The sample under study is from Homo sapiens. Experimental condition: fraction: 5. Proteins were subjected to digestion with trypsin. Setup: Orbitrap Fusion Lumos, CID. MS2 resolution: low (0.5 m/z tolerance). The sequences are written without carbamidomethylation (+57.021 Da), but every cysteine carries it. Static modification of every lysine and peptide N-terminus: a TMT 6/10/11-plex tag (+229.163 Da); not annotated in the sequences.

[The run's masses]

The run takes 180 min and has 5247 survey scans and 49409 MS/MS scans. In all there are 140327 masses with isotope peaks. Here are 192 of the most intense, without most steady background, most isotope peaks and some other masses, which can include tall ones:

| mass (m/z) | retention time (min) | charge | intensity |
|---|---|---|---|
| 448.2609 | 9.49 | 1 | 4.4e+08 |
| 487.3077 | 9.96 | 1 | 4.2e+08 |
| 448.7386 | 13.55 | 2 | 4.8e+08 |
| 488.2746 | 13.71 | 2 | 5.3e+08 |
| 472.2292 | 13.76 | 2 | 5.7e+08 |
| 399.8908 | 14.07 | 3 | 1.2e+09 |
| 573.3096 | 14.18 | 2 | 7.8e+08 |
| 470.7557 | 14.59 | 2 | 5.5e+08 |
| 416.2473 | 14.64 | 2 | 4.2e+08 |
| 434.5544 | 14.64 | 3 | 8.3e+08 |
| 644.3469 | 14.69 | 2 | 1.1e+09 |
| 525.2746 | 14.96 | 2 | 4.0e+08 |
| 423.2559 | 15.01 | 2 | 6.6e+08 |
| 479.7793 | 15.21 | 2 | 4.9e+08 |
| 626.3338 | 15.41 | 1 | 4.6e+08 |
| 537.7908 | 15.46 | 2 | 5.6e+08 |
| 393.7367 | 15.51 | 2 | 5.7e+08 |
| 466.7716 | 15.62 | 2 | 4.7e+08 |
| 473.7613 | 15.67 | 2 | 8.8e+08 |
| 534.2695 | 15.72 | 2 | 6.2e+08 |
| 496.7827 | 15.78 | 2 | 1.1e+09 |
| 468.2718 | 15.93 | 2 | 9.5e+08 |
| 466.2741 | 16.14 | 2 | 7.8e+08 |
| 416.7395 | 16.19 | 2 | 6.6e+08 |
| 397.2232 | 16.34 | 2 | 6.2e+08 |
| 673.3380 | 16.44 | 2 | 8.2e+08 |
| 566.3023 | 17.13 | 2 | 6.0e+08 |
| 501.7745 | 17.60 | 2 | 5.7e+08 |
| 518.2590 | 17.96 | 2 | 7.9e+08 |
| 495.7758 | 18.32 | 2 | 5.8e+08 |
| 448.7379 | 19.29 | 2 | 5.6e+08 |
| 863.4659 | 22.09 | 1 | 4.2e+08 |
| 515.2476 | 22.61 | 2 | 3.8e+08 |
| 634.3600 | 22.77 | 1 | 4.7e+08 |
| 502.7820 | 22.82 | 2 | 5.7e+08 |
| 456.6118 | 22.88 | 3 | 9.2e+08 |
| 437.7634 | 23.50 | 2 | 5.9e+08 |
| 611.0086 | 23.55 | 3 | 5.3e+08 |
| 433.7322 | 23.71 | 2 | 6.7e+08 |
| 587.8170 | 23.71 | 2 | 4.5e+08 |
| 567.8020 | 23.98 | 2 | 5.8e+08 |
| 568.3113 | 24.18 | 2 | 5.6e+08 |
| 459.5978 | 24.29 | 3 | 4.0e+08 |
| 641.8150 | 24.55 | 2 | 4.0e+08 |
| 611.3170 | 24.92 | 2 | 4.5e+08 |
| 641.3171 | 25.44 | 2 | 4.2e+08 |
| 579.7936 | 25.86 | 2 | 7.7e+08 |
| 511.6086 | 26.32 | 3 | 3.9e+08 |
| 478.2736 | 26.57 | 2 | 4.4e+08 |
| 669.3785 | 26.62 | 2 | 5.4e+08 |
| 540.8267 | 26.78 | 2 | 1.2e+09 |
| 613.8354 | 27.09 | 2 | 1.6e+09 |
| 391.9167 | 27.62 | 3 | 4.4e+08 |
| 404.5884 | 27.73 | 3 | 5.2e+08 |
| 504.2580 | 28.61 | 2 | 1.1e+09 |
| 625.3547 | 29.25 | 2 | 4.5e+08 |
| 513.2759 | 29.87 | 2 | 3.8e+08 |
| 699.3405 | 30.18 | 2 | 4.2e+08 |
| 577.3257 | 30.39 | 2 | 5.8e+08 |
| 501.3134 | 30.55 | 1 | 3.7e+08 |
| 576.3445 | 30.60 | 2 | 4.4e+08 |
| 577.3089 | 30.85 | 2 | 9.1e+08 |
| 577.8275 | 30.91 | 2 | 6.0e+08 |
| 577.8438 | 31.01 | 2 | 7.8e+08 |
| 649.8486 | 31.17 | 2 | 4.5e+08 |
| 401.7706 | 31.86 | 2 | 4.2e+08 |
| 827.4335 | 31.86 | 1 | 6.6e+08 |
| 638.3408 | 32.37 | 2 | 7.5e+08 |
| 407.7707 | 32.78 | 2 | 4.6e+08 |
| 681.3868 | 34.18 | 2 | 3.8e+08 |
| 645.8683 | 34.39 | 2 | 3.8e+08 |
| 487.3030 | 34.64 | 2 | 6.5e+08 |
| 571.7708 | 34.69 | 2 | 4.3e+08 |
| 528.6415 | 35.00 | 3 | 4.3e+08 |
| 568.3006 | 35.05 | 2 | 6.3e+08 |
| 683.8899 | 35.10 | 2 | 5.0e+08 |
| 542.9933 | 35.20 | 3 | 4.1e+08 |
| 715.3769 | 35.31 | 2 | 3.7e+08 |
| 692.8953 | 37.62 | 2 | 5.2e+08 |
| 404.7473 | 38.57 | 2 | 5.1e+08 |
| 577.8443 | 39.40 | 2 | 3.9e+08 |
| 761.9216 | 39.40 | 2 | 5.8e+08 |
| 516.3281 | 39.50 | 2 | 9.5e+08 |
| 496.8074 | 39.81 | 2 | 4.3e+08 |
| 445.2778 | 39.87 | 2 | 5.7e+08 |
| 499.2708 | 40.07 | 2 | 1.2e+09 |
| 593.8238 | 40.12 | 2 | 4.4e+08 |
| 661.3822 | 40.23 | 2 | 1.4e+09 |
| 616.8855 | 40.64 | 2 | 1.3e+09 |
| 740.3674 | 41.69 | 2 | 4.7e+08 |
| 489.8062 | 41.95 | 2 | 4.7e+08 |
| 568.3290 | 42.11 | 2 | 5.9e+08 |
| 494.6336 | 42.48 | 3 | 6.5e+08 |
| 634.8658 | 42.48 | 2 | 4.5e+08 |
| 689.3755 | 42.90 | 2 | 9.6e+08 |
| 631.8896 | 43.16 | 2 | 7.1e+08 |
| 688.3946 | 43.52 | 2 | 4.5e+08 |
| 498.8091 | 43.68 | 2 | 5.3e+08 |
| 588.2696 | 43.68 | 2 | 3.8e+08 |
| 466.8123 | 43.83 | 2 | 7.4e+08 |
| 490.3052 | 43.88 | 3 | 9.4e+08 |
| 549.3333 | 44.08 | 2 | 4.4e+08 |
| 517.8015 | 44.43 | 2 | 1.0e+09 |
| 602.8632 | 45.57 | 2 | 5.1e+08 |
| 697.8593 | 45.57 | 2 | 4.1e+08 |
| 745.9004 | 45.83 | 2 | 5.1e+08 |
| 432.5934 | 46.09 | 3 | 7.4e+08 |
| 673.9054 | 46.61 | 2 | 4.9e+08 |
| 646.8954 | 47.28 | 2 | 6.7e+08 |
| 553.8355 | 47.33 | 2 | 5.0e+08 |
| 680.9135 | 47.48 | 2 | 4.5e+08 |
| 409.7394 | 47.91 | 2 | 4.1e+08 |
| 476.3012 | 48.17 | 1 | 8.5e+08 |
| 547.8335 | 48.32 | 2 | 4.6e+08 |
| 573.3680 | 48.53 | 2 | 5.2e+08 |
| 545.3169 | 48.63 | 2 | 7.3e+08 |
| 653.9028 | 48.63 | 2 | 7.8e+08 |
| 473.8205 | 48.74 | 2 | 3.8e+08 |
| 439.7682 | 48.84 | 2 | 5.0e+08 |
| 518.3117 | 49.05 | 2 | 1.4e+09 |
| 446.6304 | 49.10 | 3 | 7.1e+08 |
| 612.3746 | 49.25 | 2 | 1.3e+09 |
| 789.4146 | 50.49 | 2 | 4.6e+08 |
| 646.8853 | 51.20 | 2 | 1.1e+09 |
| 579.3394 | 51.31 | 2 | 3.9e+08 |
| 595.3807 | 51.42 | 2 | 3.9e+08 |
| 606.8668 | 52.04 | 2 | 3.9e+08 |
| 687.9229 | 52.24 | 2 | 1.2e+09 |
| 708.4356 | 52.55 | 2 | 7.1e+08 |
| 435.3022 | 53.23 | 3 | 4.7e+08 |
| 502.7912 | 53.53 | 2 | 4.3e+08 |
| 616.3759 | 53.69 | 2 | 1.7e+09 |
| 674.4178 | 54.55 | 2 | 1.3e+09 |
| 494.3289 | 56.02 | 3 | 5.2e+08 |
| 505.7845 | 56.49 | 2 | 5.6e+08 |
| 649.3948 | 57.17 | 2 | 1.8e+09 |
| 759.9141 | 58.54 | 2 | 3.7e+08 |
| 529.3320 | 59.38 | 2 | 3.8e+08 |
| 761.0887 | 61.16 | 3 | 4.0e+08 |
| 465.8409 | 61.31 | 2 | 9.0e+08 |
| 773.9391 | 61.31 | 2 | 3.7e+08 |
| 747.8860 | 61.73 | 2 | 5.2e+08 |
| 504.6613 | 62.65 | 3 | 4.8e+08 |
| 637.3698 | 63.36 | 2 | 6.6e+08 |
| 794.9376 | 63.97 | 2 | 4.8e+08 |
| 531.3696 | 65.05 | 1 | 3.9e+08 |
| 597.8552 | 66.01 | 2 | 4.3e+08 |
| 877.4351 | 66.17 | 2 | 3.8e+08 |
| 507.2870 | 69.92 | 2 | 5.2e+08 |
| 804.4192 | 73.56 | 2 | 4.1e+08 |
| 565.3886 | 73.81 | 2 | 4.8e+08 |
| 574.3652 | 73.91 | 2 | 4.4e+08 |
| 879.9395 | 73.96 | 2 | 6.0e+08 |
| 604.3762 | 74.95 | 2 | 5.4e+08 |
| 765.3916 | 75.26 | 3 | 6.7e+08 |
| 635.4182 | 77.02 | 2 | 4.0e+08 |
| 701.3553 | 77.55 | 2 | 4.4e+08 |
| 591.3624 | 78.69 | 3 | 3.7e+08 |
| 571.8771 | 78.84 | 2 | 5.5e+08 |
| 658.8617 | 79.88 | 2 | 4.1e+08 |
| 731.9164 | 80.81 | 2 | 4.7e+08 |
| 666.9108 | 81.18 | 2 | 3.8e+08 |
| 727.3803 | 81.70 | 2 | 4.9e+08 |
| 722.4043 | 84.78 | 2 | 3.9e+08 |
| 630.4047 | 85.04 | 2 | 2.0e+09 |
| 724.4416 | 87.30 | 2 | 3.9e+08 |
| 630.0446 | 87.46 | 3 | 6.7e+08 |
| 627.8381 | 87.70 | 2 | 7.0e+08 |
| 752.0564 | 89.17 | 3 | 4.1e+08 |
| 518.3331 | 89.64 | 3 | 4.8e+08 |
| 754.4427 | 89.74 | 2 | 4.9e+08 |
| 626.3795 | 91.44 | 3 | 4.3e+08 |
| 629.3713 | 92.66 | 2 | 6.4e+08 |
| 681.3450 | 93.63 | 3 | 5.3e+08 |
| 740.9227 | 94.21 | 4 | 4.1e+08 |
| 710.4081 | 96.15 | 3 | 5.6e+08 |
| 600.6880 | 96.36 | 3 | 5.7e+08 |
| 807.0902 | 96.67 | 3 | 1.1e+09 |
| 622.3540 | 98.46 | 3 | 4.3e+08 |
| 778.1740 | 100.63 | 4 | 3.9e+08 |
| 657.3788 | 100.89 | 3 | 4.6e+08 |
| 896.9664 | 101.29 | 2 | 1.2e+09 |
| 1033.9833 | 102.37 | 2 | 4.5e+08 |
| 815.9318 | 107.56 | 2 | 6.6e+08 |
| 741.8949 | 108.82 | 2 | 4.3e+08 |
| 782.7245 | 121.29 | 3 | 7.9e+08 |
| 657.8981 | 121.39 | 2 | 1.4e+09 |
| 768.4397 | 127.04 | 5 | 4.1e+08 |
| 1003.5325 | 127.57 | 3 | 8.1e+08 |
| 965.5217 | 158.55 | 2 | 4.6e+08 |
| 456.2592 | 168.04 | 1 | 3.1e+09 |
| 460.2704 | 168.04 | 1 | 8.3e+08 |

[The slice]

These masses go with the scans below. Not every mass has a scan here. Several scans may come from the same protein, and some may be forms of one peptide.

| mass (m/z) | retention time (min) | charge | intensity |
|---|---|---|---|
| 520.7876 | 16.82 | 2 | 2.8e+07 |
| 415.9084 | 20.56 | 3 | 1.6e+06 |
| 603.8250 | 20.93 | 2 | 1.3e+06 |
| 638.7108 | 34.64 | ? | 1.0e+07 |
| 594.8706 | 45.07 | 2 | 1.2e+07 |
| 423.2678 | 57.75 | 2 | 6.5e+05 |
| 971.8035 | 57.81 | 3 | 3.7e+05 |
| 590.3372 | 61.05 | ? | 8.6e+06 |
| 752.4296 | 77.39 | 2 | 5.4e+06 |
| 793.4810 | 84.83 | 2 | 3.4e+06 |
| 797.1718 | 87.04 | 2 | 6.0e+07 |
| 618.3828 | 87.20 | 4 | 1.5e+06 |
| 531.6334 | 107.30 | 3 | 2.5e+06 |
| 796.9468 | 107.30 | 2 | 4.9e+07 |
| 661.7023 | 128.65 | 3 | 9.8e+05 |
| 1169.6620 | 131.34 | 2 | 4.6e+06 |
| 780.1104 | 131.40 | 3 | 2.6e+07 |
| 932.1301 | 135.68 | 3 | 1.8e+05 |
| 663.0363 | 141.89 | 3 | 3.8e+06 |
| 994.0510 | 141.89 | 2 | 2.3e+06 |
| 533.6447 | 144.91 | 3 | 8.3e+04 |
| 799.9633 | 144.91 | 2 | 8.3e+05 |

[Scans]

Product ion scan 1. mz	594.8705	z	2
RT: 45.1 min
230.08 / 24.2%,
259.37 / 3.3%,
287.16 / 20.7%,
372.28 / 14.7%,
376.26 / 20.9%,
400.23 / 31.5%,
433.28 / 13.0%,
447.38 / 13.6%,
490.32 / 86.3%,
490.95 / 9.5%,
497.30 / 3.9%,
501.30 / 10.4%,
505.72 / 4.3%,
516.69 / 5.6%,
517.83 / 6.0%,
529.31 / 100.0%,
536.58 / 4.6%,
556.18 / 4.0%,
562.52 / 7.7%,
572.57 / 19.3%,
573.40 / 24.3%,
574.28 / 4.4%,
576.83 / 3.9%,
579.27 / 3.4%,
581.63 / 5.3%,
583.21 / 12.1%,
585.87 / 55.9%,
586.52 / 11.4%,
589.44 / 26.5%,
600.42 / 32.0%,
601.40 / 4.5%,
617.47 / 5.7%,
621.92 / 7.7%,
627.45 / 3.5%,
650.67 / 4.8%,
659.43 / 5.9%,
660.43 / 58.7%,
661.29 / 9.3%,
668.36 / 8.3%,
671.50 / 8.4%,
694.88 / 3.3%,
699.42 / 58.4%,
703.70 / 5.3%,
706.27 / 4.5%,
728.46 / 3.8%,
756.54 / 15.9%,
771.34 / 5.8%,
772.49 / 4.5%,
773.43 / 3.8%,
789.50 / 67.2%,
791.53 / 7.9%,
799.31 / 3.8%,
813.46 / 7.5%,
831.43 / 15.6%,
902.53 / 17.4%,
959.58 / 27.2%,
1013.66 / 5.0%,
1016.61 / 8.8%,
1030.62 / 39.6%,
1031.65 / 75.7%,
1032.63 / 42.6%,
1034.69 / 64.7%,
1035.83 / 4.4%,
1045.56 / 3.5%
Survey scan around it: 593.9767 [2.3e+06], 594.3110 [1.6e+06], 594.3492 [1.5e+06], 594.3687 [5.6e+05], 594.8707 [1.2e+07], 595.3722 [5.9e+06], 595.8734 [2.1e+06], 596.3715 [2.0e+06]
What each peak is: [(376.26, "y1"), (433.28, "y2"), (490.32, "y3"), (589.44, "y4"), (660.43, "y5"), (789.50, "y6"), (902.53, "y7"), (287.16, "b1"), (400.23, "b2"), (529.31, "b3"), (600.42, "b4"), (699.42, "b5"), (756.54, "b6"), (813.46, "b7"), (372.28, "a2"), (501.30, "a3"), (728.46, "a6"), (585.87, "prec-H2O 2+"), (601.40, "b4 isotope"), (661.29, "y5 isotope")]
Suggested sequence: GIEAVGGK (near certain)

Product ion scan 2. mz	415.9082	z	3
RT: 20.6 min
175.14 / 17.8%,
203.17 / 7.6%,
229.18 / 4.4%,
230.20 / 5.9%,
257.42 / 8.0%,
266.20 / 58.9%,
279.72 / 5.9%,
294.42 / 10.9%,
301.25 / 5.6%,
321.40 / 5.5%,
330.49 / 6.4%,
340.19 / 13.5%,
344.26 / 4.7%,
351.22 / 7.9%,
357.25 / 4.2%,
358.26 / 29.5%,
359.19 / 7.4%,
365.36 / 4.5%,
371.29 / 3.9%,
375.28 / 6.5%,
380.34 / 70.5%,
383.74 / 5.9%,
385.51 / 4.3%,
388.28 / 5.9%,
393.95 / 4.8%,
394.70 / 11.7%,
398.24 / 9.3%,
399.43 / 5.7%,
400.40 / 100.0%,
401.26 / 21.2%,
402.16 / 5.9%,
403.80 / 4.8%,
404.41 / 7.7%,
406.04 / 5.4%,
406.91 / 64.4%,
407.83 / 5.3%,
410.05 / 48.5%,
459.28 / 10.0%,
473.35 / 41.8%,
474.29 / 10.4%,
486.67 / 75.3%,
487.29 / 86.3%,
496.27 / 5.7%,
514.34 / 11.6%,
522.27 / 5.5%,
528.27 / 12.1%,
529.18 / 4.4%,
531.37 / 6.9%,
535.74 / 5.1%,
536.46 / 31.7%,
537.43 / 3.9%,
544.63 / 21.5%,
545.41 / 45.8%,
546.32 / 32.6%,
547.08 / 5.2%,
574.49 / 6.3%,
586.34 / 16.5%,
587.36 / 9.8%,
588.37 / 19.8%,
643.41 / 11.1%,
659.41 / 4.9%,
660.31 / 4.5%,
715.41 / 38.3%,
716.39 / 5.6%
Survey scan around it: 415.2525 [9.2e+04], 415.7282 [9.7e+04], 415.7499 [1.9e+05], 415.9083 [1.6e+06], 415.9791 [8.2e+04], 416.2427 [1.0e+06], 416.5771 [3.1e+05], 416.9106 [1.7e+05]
What each peak is: [(175.14, "y1"), (388.28, "y4"), (459.28, "y5"), (294.42, "y7 2+"), (715.41, "y9"), (358.26, "y9 2+"), (531.37, "b3"), (659.41, "b5"), (394.70, "b7 2+"), (536.46, "b11 2+"), (410.05, "prec-H2O 3+")]
Suggested sequence: TLSAGGAAVGGR (likely); QEVEISRR (long shot)
Another sequence also explains some of the peaks.

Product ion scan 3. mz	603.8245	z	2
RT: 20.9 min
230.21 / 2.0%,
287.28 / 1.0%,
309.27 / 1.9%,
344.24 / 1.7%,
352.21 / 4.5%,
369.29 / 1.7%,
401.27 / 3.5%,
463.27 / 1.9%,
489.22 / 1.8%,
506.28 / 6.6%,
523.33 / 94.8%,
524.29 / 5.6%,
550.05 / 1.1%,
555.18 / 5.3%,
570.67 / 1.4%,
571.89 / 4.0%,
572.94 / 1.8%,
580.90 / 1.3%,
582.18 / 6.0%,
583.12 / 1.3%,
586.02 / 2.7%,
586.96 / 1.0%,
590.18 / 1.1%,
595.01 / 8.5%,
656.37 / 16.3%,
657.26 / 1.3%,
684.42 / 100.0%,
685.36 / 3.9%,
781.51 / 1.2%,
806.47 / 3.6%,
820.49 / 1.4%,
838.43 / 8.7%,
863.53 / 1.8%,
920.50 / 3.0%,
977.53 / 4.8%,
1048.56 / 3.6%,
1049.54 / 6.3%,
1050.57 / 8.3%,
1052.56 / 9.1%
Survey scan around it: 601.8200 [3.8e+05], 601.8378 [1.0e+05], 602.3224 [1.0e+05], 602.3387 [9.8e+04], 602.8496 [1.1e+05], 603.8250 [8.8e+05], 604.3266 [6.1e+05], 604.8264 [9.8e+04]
What each peak is: [(369.29, "y3"), (523.33, "y5"), (806.47, "y8"), (920.50, "y10"), (401.27, "b3"), (684.42, "b6"), (838.43, "b8"), (352.21, "y3-NH3"), (506.28, "y5-NH3"), (820.49, "b8-H2O"), (656.37, "a6"), (595.01, "prec-H2O 2+"), (524.29, "y5 isotope"), (685.36, "b6 isotope")]
Suggested sequence: GGGPGEPGPPR (near certain)

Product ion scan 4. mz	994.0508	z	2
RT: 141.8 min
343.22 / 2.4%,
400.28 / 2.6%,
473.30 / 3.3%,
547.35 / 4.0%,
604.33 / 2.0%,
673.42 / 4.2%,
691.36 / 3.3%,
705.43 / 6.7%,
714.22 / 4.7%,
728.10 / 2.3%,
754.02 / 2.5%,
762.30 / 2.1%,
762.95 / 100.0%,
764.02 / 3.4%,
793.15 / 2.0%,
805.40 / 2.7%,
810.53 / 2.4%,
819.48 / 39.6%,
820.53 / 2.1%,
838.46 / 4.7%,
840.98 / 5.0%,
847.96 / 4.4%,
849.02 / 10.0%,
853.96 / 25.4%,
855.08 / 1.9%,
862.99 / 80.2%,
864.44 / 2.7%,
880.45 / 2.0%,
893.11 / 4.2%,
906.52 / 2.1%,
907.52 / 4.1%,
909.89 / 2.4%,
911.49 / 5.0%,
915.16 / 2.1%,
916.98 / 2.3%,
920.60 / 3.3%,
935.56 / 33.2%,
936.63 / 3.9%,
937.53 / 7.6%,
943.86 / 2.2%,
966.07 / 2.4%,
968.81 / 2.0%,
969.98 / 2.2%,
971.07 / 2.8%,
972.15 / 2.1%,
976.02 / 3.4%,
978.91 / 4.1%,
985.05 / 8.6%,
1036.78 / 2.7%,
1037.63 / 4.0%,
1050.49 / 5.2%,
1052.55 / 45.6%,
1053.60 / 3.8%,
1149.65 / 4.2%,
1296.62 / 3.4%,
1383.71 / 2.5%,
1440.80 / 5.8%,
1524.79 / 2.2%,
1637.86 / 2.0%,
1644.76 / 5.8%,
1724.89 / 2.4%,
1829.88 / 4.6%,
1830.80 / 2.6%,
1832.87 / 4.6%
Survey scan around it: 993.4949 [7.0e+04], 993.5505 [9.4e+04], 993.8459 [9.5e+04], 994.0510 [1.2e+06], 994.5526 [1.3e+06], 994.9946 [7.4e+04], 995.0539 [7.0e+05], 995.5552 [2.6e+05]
What each peak is: [(935.56, "y6"), (1050.49, "y7"), (1149.65, "y8"), (1296.62, "y9"), (1383.71, "y10"), (1440.80, "y11"), (1644.76, "y13"), (343.22, "b1"), (400.28, "b2"), (547.35, "b3"), (604.33, "b4"), (691.36, "b5"), (838.46, "b6"), (937.53, "b7"), (1052.55, "b8"), (1524.79, "b10"), (762.95, "b10 2+"), (1637.86, "b11"), (819.48, "b11 2+"), (1724.89, "b12"), (862.99, "b12 2+"), (673.42, "b5-H2O"), (853.96, "b12-H2O 2+"), (810.53, "a6"), (985.05, "prec-H2O 2+"), (936.63, "y6 isotope"), (1053.60, "b8 isotope")]
Suggested sequence: LGFGSFVDKDISPF (near certain)

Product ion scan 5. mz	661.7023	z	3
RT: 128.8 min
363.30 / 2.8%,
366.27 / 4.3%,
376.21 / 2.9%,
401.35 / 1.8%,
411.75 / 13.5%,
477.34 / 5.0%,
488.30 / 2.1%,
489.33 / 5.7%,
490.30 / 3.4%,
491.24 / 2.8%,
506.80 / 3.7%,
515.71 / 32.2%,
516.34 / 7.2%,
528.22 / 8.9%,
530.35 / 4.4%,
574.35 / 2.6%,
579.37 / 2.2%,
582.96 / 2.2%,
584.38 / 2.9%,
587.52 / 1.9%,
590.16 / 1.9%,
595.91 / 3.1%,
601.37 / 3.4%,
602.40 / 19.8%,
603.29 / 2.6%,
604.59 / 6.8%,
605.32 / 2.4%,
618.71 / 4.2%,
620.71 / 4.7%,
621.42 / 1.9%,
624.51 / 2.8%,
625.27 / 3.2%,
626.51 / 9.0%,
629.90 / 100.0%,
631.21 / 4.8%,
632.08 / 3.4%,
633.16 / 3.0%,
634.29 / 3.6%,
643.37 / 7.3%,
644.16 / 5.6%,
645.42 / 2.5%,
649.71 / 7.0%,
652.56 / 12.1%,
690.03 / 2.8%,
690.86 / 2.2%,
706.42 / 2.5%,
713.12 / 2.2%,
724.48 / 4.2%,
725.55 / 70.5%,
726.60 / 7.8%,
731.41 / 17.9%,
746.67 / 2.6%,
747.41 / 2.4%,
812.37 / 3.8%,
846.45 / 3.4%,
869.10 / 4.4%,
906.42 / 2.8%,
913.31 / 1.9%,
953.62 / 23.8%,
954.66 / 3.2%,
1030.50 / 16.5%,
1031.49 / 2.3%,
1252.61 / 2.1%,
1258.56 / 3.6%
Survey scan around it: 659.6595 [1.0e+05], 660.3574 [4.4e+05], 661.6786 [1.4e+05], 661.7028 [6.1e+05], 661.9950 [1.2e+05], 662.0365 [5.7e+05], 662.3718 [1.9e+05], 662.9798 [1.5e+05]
What each peak is: [(634.29, "y5"), (731.41, "y6"), (366.27, "y6 2+"), (846.45, "y7"), (1030.50, "y9"), (515.71, "y9 2+"), (1258.56, "y11"), (629.90, "y11 2+"), (626.51, "b4"), (725.55, "b5"), (411.75, "b6 2+"), (953.62, "b7"), (726.60, "b5 isotope"), (954.66, "b7 isotope"), (1031.49, "y9 isotope")]
Suggested sequence: LVALVPMPSDPPFNTR (very likely)

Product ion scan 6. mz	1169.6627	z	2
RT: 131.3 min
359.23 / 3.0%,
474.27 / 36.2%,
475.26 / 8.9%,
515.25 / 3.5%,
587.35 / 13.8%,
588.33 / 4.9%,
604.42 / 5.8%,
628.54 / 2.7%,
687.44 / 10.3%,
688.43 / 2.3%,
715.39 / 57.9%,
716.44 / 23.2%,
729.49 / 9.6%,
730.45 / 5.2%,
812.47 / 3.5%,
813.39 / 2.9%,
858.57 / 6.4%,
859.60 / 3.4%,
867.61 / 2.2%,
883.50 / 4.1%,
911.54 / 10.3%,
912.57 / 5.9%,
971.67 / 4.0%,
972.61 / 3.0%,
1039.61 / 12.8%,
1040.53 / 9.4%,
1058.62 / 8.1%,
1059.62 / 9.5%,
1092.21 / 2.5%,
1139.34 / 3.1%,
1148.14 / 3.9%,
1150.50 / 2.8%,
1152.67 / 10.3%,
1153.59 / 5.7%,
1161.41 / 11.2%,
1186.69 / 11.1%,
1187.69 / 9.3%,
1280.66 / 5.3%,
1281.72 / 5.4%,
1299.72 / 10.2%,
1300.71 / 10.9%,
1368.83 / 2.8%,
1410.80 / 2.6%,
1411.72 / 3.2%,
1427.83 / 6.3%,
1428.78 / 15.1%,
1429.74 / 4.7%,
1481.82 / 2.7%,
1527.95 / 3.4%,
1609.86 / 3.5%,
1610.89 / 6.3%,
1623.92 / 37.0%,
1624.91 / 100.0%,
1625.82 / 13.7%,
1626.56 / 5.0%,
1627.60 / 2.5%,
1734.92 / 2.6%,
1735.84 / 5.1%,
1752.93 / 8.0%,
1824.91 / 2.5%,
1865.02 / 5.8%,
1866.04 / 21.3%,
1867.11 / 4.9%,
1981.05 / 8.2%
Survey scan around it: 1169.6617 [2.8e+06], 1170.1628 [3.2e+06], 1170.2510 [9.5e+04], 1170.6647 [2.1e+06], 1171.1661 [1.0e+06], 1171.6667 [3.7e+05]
What each peak is: [(515.25, "y5"), (628.54, "y6"), (729.49, "y7"), (858.57, "y8"), (971.67, "y9"), (1058.62, "y10"), (1186.69, "y11"), (1299.72, "y12"), (1427.83, "y13"), (1623.92, "y15"), (1865.02, "y17"), (474.27, "b2"), (587.35, "b3"), (715.39, "b4"), (812.47, "b5"), (911.54, "b6"), (1039.61, "b7"), (1152.67, "b8"), (1280.66, "b9"), (1609.86, "b12"), (1281.72, "y12-H2O"), (1410.80, "y13-NH3"), (1734.92, "y16-NH3"), (867.61, "y16-H2O 2+"), (687.44, "a4"), (883.50, "a6"), (475.26, "b2 isotope"), (588.33, "b3 isotope"), (716.44, "b4 isotope"), (730.45, "y7 isotope"), (859.60, "y8 isotope"), (912.57, "b6 isotope"), (972.61, "y9 isotope"), (1040.53, "b7 isotope"), (1153.59, "b8 isotope"), (1187.69, "y11 isotope")]
Suggested sequence: EDLQPVQIQSLETLGVLAR (near certain)

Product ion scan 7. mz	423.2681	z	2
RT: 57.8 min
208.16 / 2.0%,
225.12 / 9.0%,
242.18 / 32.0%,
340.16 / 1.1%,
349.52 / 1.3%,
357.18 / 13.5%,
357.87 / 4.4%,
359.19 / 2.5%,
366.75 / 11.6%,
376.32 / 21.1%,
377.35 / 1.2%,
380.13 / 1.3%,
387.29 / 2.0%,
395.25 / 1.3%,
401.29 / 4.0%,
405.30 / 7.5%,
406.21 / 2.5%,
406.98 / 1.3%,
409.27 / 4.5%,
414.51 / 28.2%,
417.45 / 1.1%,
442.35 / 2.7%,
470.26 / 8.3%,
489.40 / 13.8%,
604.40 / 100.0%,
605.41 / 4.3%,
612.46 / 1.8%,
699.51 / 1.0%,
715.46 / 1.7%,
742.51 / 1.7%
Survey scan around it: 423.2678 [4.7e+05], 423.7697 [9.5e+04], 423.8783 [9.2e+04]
What each peak is: no ion series assigned
Suggested sequence: no reliable match

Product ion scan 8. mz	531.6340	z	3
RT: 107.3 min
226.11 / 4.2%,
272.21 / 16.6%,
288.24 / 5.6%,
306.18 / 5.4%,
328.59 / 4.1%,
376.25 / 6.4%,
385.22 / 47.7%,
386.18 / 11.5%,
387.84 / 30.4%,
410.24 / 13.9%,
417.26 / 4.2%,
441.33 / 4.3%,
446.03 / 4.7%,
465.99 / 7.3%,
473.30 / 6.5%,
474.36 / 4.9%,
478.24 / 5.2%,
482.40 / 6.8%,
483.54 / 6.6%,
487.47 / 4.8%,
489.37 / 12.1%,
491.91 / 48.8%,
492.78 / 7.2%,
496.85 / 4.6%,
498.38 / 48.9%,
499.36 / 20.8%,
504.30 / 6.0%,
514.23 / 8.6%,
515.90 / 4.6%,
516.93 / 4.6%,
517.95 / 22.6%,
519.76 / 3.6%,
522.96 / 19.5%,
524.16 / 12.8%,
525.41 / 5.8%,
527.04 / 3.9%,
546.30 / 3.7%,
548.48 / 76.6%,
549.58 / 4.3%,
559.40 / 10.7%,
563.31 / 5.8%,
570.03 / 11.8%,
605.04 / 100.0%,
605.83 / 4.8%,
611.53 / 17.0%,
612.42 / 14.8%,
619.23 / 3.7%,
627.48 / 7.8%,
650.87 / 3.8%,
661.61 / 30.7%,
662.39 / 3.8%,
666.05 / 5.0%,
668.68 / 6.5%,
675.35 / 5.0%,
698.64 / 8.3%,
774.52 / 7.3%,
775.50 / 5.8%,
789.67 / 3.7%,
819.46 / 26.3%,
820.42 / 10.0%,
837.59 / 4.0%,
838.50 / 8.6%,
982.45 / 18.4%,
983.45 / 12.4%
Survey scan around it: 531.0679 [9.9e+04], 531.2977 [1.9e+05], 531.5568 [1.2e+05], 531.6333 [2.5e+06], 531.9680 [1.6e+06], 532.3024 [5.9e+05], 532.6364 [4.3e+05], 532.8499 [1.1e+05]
What each peak is: [(272.21, "y2"), (385.22, "y3"), (498.38, "y4"), (611.53, "y5"), (774.52, "y6"), (387.84, "y6 2+"), (517.95, "y8 2+"), (559.40, "b3"), (819.46, "b5"), (410.24, "b5 2+"), (982.45, "b6"), (491.91, "b6 2+"), (548.48, "b7 2+"), (605.04, "b8 2+"), (661.61, "b9 2+"), (386.18, "y3 isotope"), (499.36, "y4 isotope"), (820.42, "b5 isotope"), (983.45, "b6 isotope")]
Suggested sequence: EAEPYYLLLPR (near certain)

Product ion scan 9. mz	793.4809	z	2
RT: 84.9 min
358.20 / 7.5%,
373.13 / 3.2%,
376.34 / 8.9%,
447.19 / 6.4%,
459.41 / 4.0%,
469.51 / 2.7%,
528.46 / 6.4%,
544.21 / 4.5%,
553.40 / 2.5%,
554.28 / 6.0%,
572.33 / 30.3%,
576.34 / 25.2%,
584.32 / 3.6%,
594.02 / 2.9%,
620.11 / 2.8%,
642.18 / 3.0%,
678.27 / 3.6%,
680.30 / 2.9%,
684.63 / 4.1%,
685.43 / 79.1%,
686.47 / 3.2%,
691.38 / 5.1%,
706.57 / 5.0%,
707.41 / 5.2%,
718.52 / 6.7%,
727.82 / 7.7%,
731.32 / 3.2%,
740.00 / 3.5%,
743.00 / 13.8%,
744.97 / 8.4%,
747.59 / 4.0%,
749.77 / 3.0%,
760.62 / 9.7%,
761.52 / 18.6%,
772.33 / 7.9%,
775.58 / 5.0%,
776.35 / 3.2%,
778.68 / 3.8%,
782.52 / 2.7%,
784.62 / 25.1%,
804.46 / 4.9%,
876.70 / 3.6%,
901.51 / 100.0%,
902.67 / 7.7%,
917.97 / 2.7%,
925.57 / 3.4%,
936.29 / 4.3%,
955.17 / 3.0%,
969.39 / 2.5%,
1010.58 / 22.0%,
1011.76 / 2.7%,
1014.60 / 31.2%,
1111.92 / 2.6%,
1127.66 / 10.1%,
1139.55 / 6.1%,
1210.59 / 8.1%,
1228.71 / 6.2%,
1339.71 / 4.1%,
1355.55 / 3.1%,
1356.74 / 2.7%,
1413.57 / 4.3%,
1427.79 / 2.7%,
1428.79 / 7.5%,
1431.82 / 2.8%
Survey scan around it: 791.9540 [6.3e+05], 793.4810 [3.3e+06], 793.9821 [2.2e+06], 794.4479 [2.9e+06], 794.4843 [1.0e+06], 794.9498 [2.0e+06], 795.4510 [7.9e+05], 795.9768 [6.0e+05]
What each peak is: [(376.34, "y1"), (447.19, "y2"), (576.34, "y3"), (691.38, "y4"), (804.46, "y5"), (901.51, "y6"), (1014.60, "y7"), (1127.66, "y8"), (1228.71, "y9"), (572.33, "b3"), (685.43, "b4"), (782.52, "b5"), (1010.58, "b7"), (1139.55, "b8"), (1210.59, "b9"), (554.28, "b3-H2O"), (784.62, "prec-H2O 2+"), (686.47, "b4 isotope"), (902.67, "y6 isotope"), (1011.76, "b7 isotope")]
Suggested sequence: QTLIPIDEAK (near certain)

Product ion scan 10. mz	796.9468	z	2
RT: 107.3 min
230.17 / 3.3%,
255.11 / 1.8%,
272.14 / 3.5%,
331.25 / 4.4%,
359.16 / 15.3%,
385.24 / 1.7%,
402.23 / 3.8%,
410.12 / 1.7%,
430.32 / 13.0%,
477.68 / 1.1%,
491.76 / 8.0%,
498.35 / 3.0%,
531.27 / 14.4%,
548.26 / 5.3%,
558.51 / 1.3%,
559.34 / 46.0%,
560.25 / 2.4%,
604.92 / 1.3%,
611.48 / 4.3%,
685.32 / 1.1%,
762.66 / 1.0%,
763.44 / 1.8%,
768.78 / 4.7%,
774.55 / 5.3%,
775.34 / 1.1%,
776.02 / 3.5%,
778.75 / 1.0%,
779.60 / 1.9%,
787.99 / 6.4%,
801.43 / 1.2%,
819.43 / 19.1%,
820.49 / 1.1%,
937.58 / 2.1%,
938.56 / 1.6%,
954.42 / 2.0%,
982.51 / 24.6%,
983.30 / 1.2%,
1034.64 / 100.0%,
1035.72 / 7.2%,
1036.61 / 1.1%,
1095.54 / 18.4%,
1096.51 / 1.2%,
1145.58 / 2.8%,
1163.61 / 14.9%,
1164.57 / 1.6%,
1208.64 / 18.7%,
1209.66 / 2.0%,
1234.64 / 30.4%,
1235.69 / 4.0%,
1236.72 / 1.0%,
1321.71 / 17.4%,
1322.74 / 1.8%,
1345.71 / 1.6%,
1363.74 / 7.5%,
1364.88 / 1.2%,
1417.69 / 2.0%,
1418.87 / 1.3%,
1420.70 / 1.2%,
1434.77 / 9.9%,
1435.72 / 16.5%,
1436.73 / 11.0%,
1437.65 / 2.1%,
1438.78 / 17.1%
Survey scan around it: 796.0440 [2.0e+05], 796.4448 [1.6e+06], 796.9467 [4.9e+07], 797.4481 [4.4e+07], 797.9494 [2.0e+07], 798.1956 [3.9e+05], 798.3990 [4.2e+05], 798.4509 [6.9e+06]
The same neutral mass as scan 8, in a different charge state and at about the same time. Shared peaks include that scan's b3, b5, b6, y2, y3, y4, y5 and y6.
What each peak is: [(272.14, "y2"), (385.24, "y3"), (498.35, "y4"), (611.48, "y5"), (774.55, "y6"), (937.58, "y7"), (1034.64, "y8"), (1163.61, "y9"), (1234.64, "y10"), (359.16, "b1"), (430.32, "b2"), (559.34, "b3"), (819.43, "b5"), (982.51, "b6"), (1095.54, "b7"), (1208.64, "b8"), (1321.71, "b9"), (1145.58, "y9-H2O"), (801.43, "b5-H2O"), (331.25, "a1"), (402.23, "a2"), (531.27, "a3"), (954.42, "a6"), (787.99, "prec-H2O 2+"), (560.25, "b3 isotope"), (820.49, "b5 isotope"), (1035.72, "y8 isotope"), (1096.51, "b7 isotope"), (1164.57, "y9 isotope"), (1209.66, "b8 isotope"), (1235.69, "y10 isotope"), (1322.74, "b9 isotope")]
Suggested sequence: EAEPYYLLLPR (near certain)

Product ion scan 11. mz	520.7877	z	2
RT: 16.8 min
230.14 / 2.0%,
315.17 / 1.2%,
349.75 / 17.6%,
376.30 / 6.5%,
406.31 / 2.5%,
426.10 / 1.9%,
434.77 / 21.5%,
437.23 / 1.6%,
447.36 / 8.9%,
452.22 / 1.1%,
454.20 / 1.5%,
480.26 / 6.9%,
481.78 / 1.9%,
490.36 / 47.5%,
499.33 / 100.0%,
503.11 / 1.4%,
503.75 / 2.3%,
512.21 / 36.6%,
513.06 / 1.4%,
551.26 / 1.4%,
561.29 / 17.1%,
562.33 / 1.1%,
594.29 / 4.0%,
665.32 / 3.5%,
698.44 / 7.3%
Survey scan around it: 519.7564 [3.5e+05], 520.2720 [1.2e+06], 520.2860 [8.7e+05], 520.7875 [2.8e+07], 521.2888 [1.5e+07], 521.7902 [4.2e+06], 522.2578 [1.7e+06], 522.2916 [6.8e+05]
What each peak is: [(490.36, "y4"), (561.29, "y5"), (698.44, "y6"), (349.75, "y6 2+"), (480.26, "b2"), (512.21, "prec-H2O 2+"), (562.33, "y5 isotope")]
Suggested sequence: IHADAER (likely)

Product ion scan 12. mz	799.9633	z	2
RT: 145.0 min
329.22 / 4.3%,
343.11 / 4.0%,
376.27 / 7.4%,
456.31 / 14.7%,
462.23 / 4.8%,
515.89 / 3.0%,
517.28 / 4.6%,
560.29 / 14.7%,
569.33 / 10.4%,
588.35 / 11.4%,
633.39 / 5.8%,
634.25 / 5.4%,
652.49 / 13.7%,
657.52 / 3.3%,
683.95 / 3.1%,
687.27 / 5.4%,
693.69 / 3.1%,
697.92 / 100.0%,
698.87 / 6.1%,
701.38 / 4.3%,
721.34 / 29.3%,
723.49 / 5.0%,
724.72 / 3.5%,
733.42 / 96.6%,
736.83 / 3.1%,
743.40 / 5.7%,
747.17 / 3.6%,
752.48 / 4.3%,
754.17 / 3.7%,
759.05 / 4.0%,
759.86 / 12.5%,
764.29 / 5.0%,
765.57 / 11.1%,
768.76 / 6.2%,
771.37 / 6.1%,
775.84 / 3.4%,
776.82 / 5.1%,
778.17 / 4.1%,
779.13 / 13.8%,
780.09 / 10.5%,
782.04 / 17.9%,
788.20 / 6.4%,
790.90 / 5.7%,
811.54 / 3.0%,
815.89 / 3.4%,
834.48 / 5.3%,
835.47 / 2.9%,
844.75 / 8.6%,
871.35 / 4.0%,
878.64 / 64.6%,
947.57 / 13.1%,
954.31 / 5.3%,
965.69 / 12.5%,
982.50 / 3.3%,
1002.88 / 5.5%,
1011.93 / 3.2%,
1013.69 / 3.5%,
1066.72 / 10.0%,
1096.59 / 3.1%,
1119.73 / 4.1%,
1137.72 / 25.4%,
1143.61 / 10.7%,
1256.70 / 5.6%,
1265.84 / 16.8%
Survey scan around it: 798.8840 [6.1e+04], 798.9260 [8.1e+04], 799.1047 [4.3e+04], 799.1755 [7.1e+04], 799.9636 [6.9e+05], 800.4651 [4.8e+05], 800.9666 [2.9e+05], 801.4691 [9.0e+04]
What each peak is: [(462.23, "y4"), (721.34, "y7"), (834.48, "y8"), (947.57, "y9"), (1143.61, "y11"), (1256.70, "y12"), (456.31, "b2"), (652.49, "b4"), (765.57, "b5"), (878.64, "b6"), (965.69, "b7"), (1066.72, "b8"), (1137.72, "b9"), (1265.84, "b10"), (1119.73, "b9-H2O"), (835.47, "y8 isotope")]
Suggested sequence: LLPVLLSTAQEAD (near certain)

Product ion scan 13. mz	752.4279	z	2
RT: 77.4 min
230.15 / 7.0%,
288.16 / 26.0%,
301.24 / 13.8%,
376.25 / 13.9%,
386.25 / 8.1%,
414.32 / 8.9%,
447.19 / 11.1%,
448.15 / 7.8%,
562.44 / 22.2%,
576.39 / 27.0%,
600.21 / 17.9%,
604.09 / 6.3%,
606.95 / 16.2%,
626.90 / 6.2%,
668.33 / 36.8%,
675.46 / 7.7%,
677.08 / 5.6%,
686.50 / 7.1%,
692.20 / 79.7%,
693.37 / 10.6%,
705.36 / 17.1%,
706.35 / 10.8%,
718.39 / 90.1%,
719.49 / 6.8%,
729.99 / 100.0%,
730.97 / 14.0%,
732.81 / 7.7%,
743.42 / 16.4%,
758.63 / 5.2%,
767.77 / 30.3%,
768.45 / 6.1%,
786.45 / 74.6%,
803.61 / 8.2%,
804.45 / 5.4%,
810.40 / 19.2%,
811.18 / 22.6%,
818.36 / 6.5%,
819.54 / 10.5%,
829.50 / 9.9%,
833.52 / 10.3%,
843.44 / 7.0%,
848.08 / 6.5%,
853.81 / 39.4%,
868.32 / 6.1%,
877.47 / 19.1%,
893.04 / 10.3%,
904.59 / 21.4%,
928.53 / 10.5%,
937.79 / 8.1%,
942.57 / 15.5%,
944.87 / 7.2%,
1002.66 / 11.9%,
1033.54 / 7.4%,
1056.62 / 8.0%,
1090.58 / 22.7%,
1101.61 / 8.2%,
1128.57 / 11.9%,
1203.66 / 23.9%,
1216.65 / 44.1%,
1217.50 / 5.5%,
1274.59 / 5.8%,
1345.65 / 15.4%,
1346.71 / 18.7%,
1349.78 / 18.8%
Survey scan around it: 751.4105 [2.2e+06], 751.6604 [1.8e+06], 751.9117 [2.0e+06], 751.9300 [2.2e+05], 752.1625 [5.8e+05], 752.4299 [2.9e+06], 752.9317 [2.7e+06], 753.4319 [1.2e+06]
What each peak is: [(288.16, "y2"), (829.50, "y7"), (928.53, "y8"), (1056.62, "y9"), (1203.66, "y10"), (301.24, "b1"), (576.39, "b3"), (675.46, "b4"), (803.61, "b5"), (1002.66, "b7"), (1101.61, "b8"), (1216.65, "b9"), (386.25, "y3-NH3"), (786.45, "b5-NH3"), (743.42, "prec-H2O 2+"), (804.45, "b5 isotope"), (1217.50, "b9 isotope")]
Suggested sequence: AFQVQQAVDLR (near certain)

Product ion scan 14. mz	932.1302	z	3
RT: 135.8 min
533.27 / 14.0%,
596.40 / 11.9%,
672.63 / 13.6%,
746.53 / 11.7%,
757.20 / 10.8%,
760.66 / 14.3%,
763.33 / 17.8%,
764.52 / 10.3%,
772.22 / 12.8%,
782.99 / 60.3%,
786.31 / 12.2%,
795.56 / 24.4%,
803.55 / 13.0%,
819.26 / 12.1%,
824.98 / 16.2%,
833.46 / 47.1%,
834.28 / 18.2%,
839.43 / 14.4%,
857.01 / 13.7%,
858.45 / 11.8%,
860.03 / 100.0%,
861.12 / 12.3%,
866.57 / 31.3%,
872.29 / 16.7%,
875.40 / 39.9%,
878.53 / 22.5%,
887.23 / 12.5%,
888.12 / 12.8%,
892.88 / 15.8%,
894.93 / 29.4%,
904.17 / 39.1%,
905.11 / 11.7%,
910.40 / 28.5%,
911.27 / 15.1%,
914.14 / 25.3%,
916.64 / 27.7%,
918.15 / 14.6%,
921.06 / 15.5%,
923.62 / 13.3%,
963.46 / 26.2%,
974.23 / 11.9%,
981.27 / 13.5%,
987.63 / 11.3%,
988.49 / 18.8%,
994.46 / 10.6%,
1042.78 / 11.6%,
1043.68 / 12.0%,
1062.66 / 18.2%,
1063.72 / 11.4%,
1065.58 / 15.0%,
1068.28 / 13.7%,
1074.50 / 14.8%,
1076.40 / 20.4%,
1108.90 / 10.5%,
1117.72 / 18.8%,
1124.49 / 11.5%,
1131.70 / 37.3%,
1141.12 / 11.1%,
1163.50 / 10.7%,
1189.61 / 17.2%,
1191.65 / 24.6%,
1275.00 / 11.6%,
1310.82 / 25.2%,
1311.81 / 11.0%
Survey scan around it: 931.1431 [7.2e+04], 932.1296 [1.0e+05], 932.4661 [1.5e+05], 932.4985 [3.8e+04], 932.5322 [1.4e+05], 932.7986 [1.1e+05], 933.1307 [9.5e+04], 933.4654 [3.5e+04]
What each peak is: [(533.27, "y5"), (875.40, "y8"), (988.49, "y9"), (866.57, "y15 2+"), (916.64, "y16 2+"), (963.46, "b7"), (1062.66, "b8"), (1191.65, "b9"), (782.99, "b12 2+"), (839.43, "b13 2+"), (904.17, "b14 2+"), (1131.70, "b18 2+"), (1310.82, "b22 2+"), (878.53, "a6"), (1063.72, "b8 isotope")]
Suggested sequence: ELFSSLGVECNVLELDQVDDGAR (very likely)

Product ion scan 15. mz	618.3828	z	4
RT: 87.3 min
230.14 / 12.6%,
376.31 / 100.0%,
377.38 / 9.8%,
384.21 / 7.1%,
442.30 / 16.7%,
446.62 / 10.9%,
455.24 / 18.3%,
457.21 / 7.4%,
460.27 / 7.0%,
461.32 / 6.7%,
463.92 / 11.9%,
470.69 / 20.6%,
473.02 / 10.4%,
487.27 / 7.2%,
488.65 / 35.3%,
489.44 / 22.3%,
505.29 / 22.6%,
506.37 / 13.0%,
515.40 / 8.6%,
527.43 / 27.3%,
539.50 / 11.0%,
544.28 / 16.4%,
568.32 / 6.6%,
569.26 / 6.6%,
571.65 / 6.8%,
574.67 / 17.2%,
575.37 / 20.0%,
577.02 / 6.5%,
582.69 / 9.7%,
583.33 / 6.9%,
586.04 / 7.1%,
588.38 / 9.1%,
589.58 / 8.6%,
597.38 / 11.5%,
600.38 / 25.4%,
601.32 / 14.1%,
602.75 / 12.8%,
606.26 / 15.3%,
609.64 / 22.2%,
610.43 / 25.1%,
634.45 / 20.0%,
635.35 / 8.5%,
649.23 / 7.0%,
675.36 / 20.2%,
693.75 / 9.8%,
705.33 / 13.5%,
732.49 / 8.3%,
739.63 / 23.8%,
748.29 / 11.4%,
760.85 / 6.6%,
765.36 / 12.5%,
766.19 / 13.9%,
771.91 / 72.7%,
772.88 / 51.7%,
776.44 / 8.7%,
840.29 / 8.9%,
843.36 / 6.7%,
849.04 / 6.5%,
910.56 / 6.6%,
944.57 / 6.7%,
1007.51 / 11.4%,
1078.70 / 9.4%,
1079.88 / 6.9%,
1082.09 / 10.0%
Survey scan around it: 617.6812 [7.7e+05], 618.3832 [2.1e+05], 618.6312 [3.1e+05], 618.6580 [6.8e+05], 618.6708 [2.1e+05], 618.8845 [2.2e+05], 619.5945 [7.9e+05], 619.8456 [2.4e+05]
What each peak is: no ion series assigned
Suggested sequence: unidentified

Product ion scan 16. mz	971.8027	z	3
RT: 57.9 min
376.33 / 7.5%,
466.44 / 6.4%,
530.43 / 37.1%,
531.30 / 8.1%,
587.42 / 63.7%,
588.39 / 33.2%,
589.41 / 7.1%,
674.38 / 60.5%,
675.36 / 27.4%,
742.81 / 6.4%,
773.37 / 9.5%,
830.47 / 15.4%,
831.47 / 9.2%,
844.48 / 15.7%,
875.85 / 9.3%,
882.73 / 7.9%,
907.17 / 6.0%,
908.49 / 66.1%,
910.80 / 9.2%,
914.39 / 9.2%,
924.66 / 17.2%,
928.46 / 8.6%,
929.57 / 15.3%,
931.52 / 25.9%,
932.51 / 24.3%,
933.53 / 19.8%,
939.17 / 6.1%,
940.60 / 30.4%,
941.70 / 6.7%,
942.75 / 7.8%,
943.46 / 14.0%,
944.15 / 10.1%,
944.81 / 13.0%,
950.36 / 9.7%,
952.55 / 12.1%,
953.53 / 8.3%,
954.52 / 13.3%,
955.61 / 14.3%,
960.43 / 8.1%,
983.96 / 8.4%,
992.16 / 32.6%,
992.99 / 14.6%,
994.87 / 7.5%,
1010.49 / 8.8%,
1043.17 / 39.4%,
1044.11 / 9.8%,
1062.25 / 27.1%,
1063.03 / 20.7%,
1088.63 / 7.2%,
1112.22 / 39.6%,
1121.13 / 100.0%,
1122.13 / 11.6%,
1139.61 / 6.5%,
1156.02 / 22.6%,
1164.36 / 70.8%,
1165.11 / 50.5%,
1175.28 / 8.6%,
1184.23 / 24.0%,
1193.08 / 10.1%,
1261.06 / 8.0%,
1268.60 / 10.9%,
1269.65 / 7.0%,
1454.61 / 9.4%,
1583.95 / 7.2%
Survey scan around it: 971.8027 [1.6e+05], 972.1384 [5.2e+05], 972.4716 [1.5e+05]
What each peak is: [(376.33, "y1"), (530.43, "y3"), (587.42, "y4"), (674.38, "y5"), (773.37, "y6"), (830.47, "y7"), (931.52, "y8"), (952.55, "y17 2+"), (1175.28, "y21 2+"), (1010.49, "b7"), (1139.61, "b8"), (1268.60, "b9"), (1454.61, "b11"), (992.16, "b16 2+"), (1164.36, "b20 2+"), (943.46, "y17-H2O 2+"), (531.30, "y3 isotope"), (675.36, "y5 isotope"), (831.47, "y7 isotope")]
Suggested sequence: TYASTEQEQ(deam)DAEENGVTGVSGPGK (toss-up); TYASTEQEQDAEEN(deam)GVTGVSGPGK (toss-up)
The peaks do not settle the modification site.

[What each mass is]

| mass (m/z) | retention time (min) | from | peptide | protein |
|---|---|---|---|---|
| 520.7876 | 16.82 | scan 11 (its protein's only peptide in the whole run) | IHADAER (uncertain) | DEAF1, if the peptide is right (rests on one peptide) |
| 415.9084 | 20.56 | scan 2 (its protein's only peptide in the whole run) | TLSAGGAAVGGR (uncertain) | SHISA6, if the peptide is right (rests on one peptide) |
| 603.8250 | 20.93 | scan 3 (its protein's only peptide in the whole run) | GGGPGEPGPPR | ZC3H12A (rests on one peptide) |
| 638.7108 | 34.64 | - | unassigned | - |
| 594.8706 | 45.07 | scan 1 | GIEAVGGK | UQCRC2 |
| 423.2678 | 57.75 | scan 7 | unassigned | - |
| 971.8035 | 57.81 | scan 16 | TYASTEQEQ(deam)DAEENGVTGVSGPGK (site uncertain) | ABCC1 |
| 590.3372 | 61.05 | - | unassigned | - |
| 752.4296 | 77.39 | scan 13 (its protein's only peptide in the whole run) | AFQVQQAVDLR | BMP1 (rests on one peptide) |
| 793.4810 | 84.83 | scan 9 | QTLIPIDEAK | IPO4 |
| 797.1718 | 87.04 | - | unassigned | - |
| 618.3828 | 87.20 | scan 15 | unassigned | - |
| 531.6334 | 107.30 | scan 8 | EAEPYYLLLPR | ATG5 |
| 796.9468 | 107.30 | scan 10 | EAEPYYLLLPR | ATG5 |
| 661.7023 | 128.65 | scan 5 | LVALVPMPSDPPFNTR | GRHL2 |
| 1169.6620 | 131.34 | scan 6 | EDLQPVQIQSLETLGVLAR | IPO4 |
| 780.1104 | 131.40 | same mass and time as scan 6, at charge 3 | EDLQPVQIQSLETLGVLAR | IPO4 |
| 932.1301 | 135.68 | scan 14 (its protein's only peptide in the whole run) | ELFSSLGVECNVLELDQVDDGAR | TXNRD3 (rests on one peptide) |
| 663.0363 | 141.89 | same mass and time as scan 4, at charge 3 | LGFGSFVDKDISPF | ITGB5 |
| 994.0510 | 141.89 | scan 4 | LGFGSFVDKDISPF | ITGB5 |
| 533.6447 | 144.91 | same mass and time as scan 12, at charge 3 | LLPVLLSTAQEAD | IPO4 |
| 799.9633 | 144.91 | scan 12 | LLPVLLSTAQEAD | IPO4 |

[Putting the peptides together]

- Scans 6, 9 and 12: 3 peptides of Importin-4 (IPO4, Q8TEX9). These scans cover residues 211-220, 535-553 and 900-912 of its 1081 residues.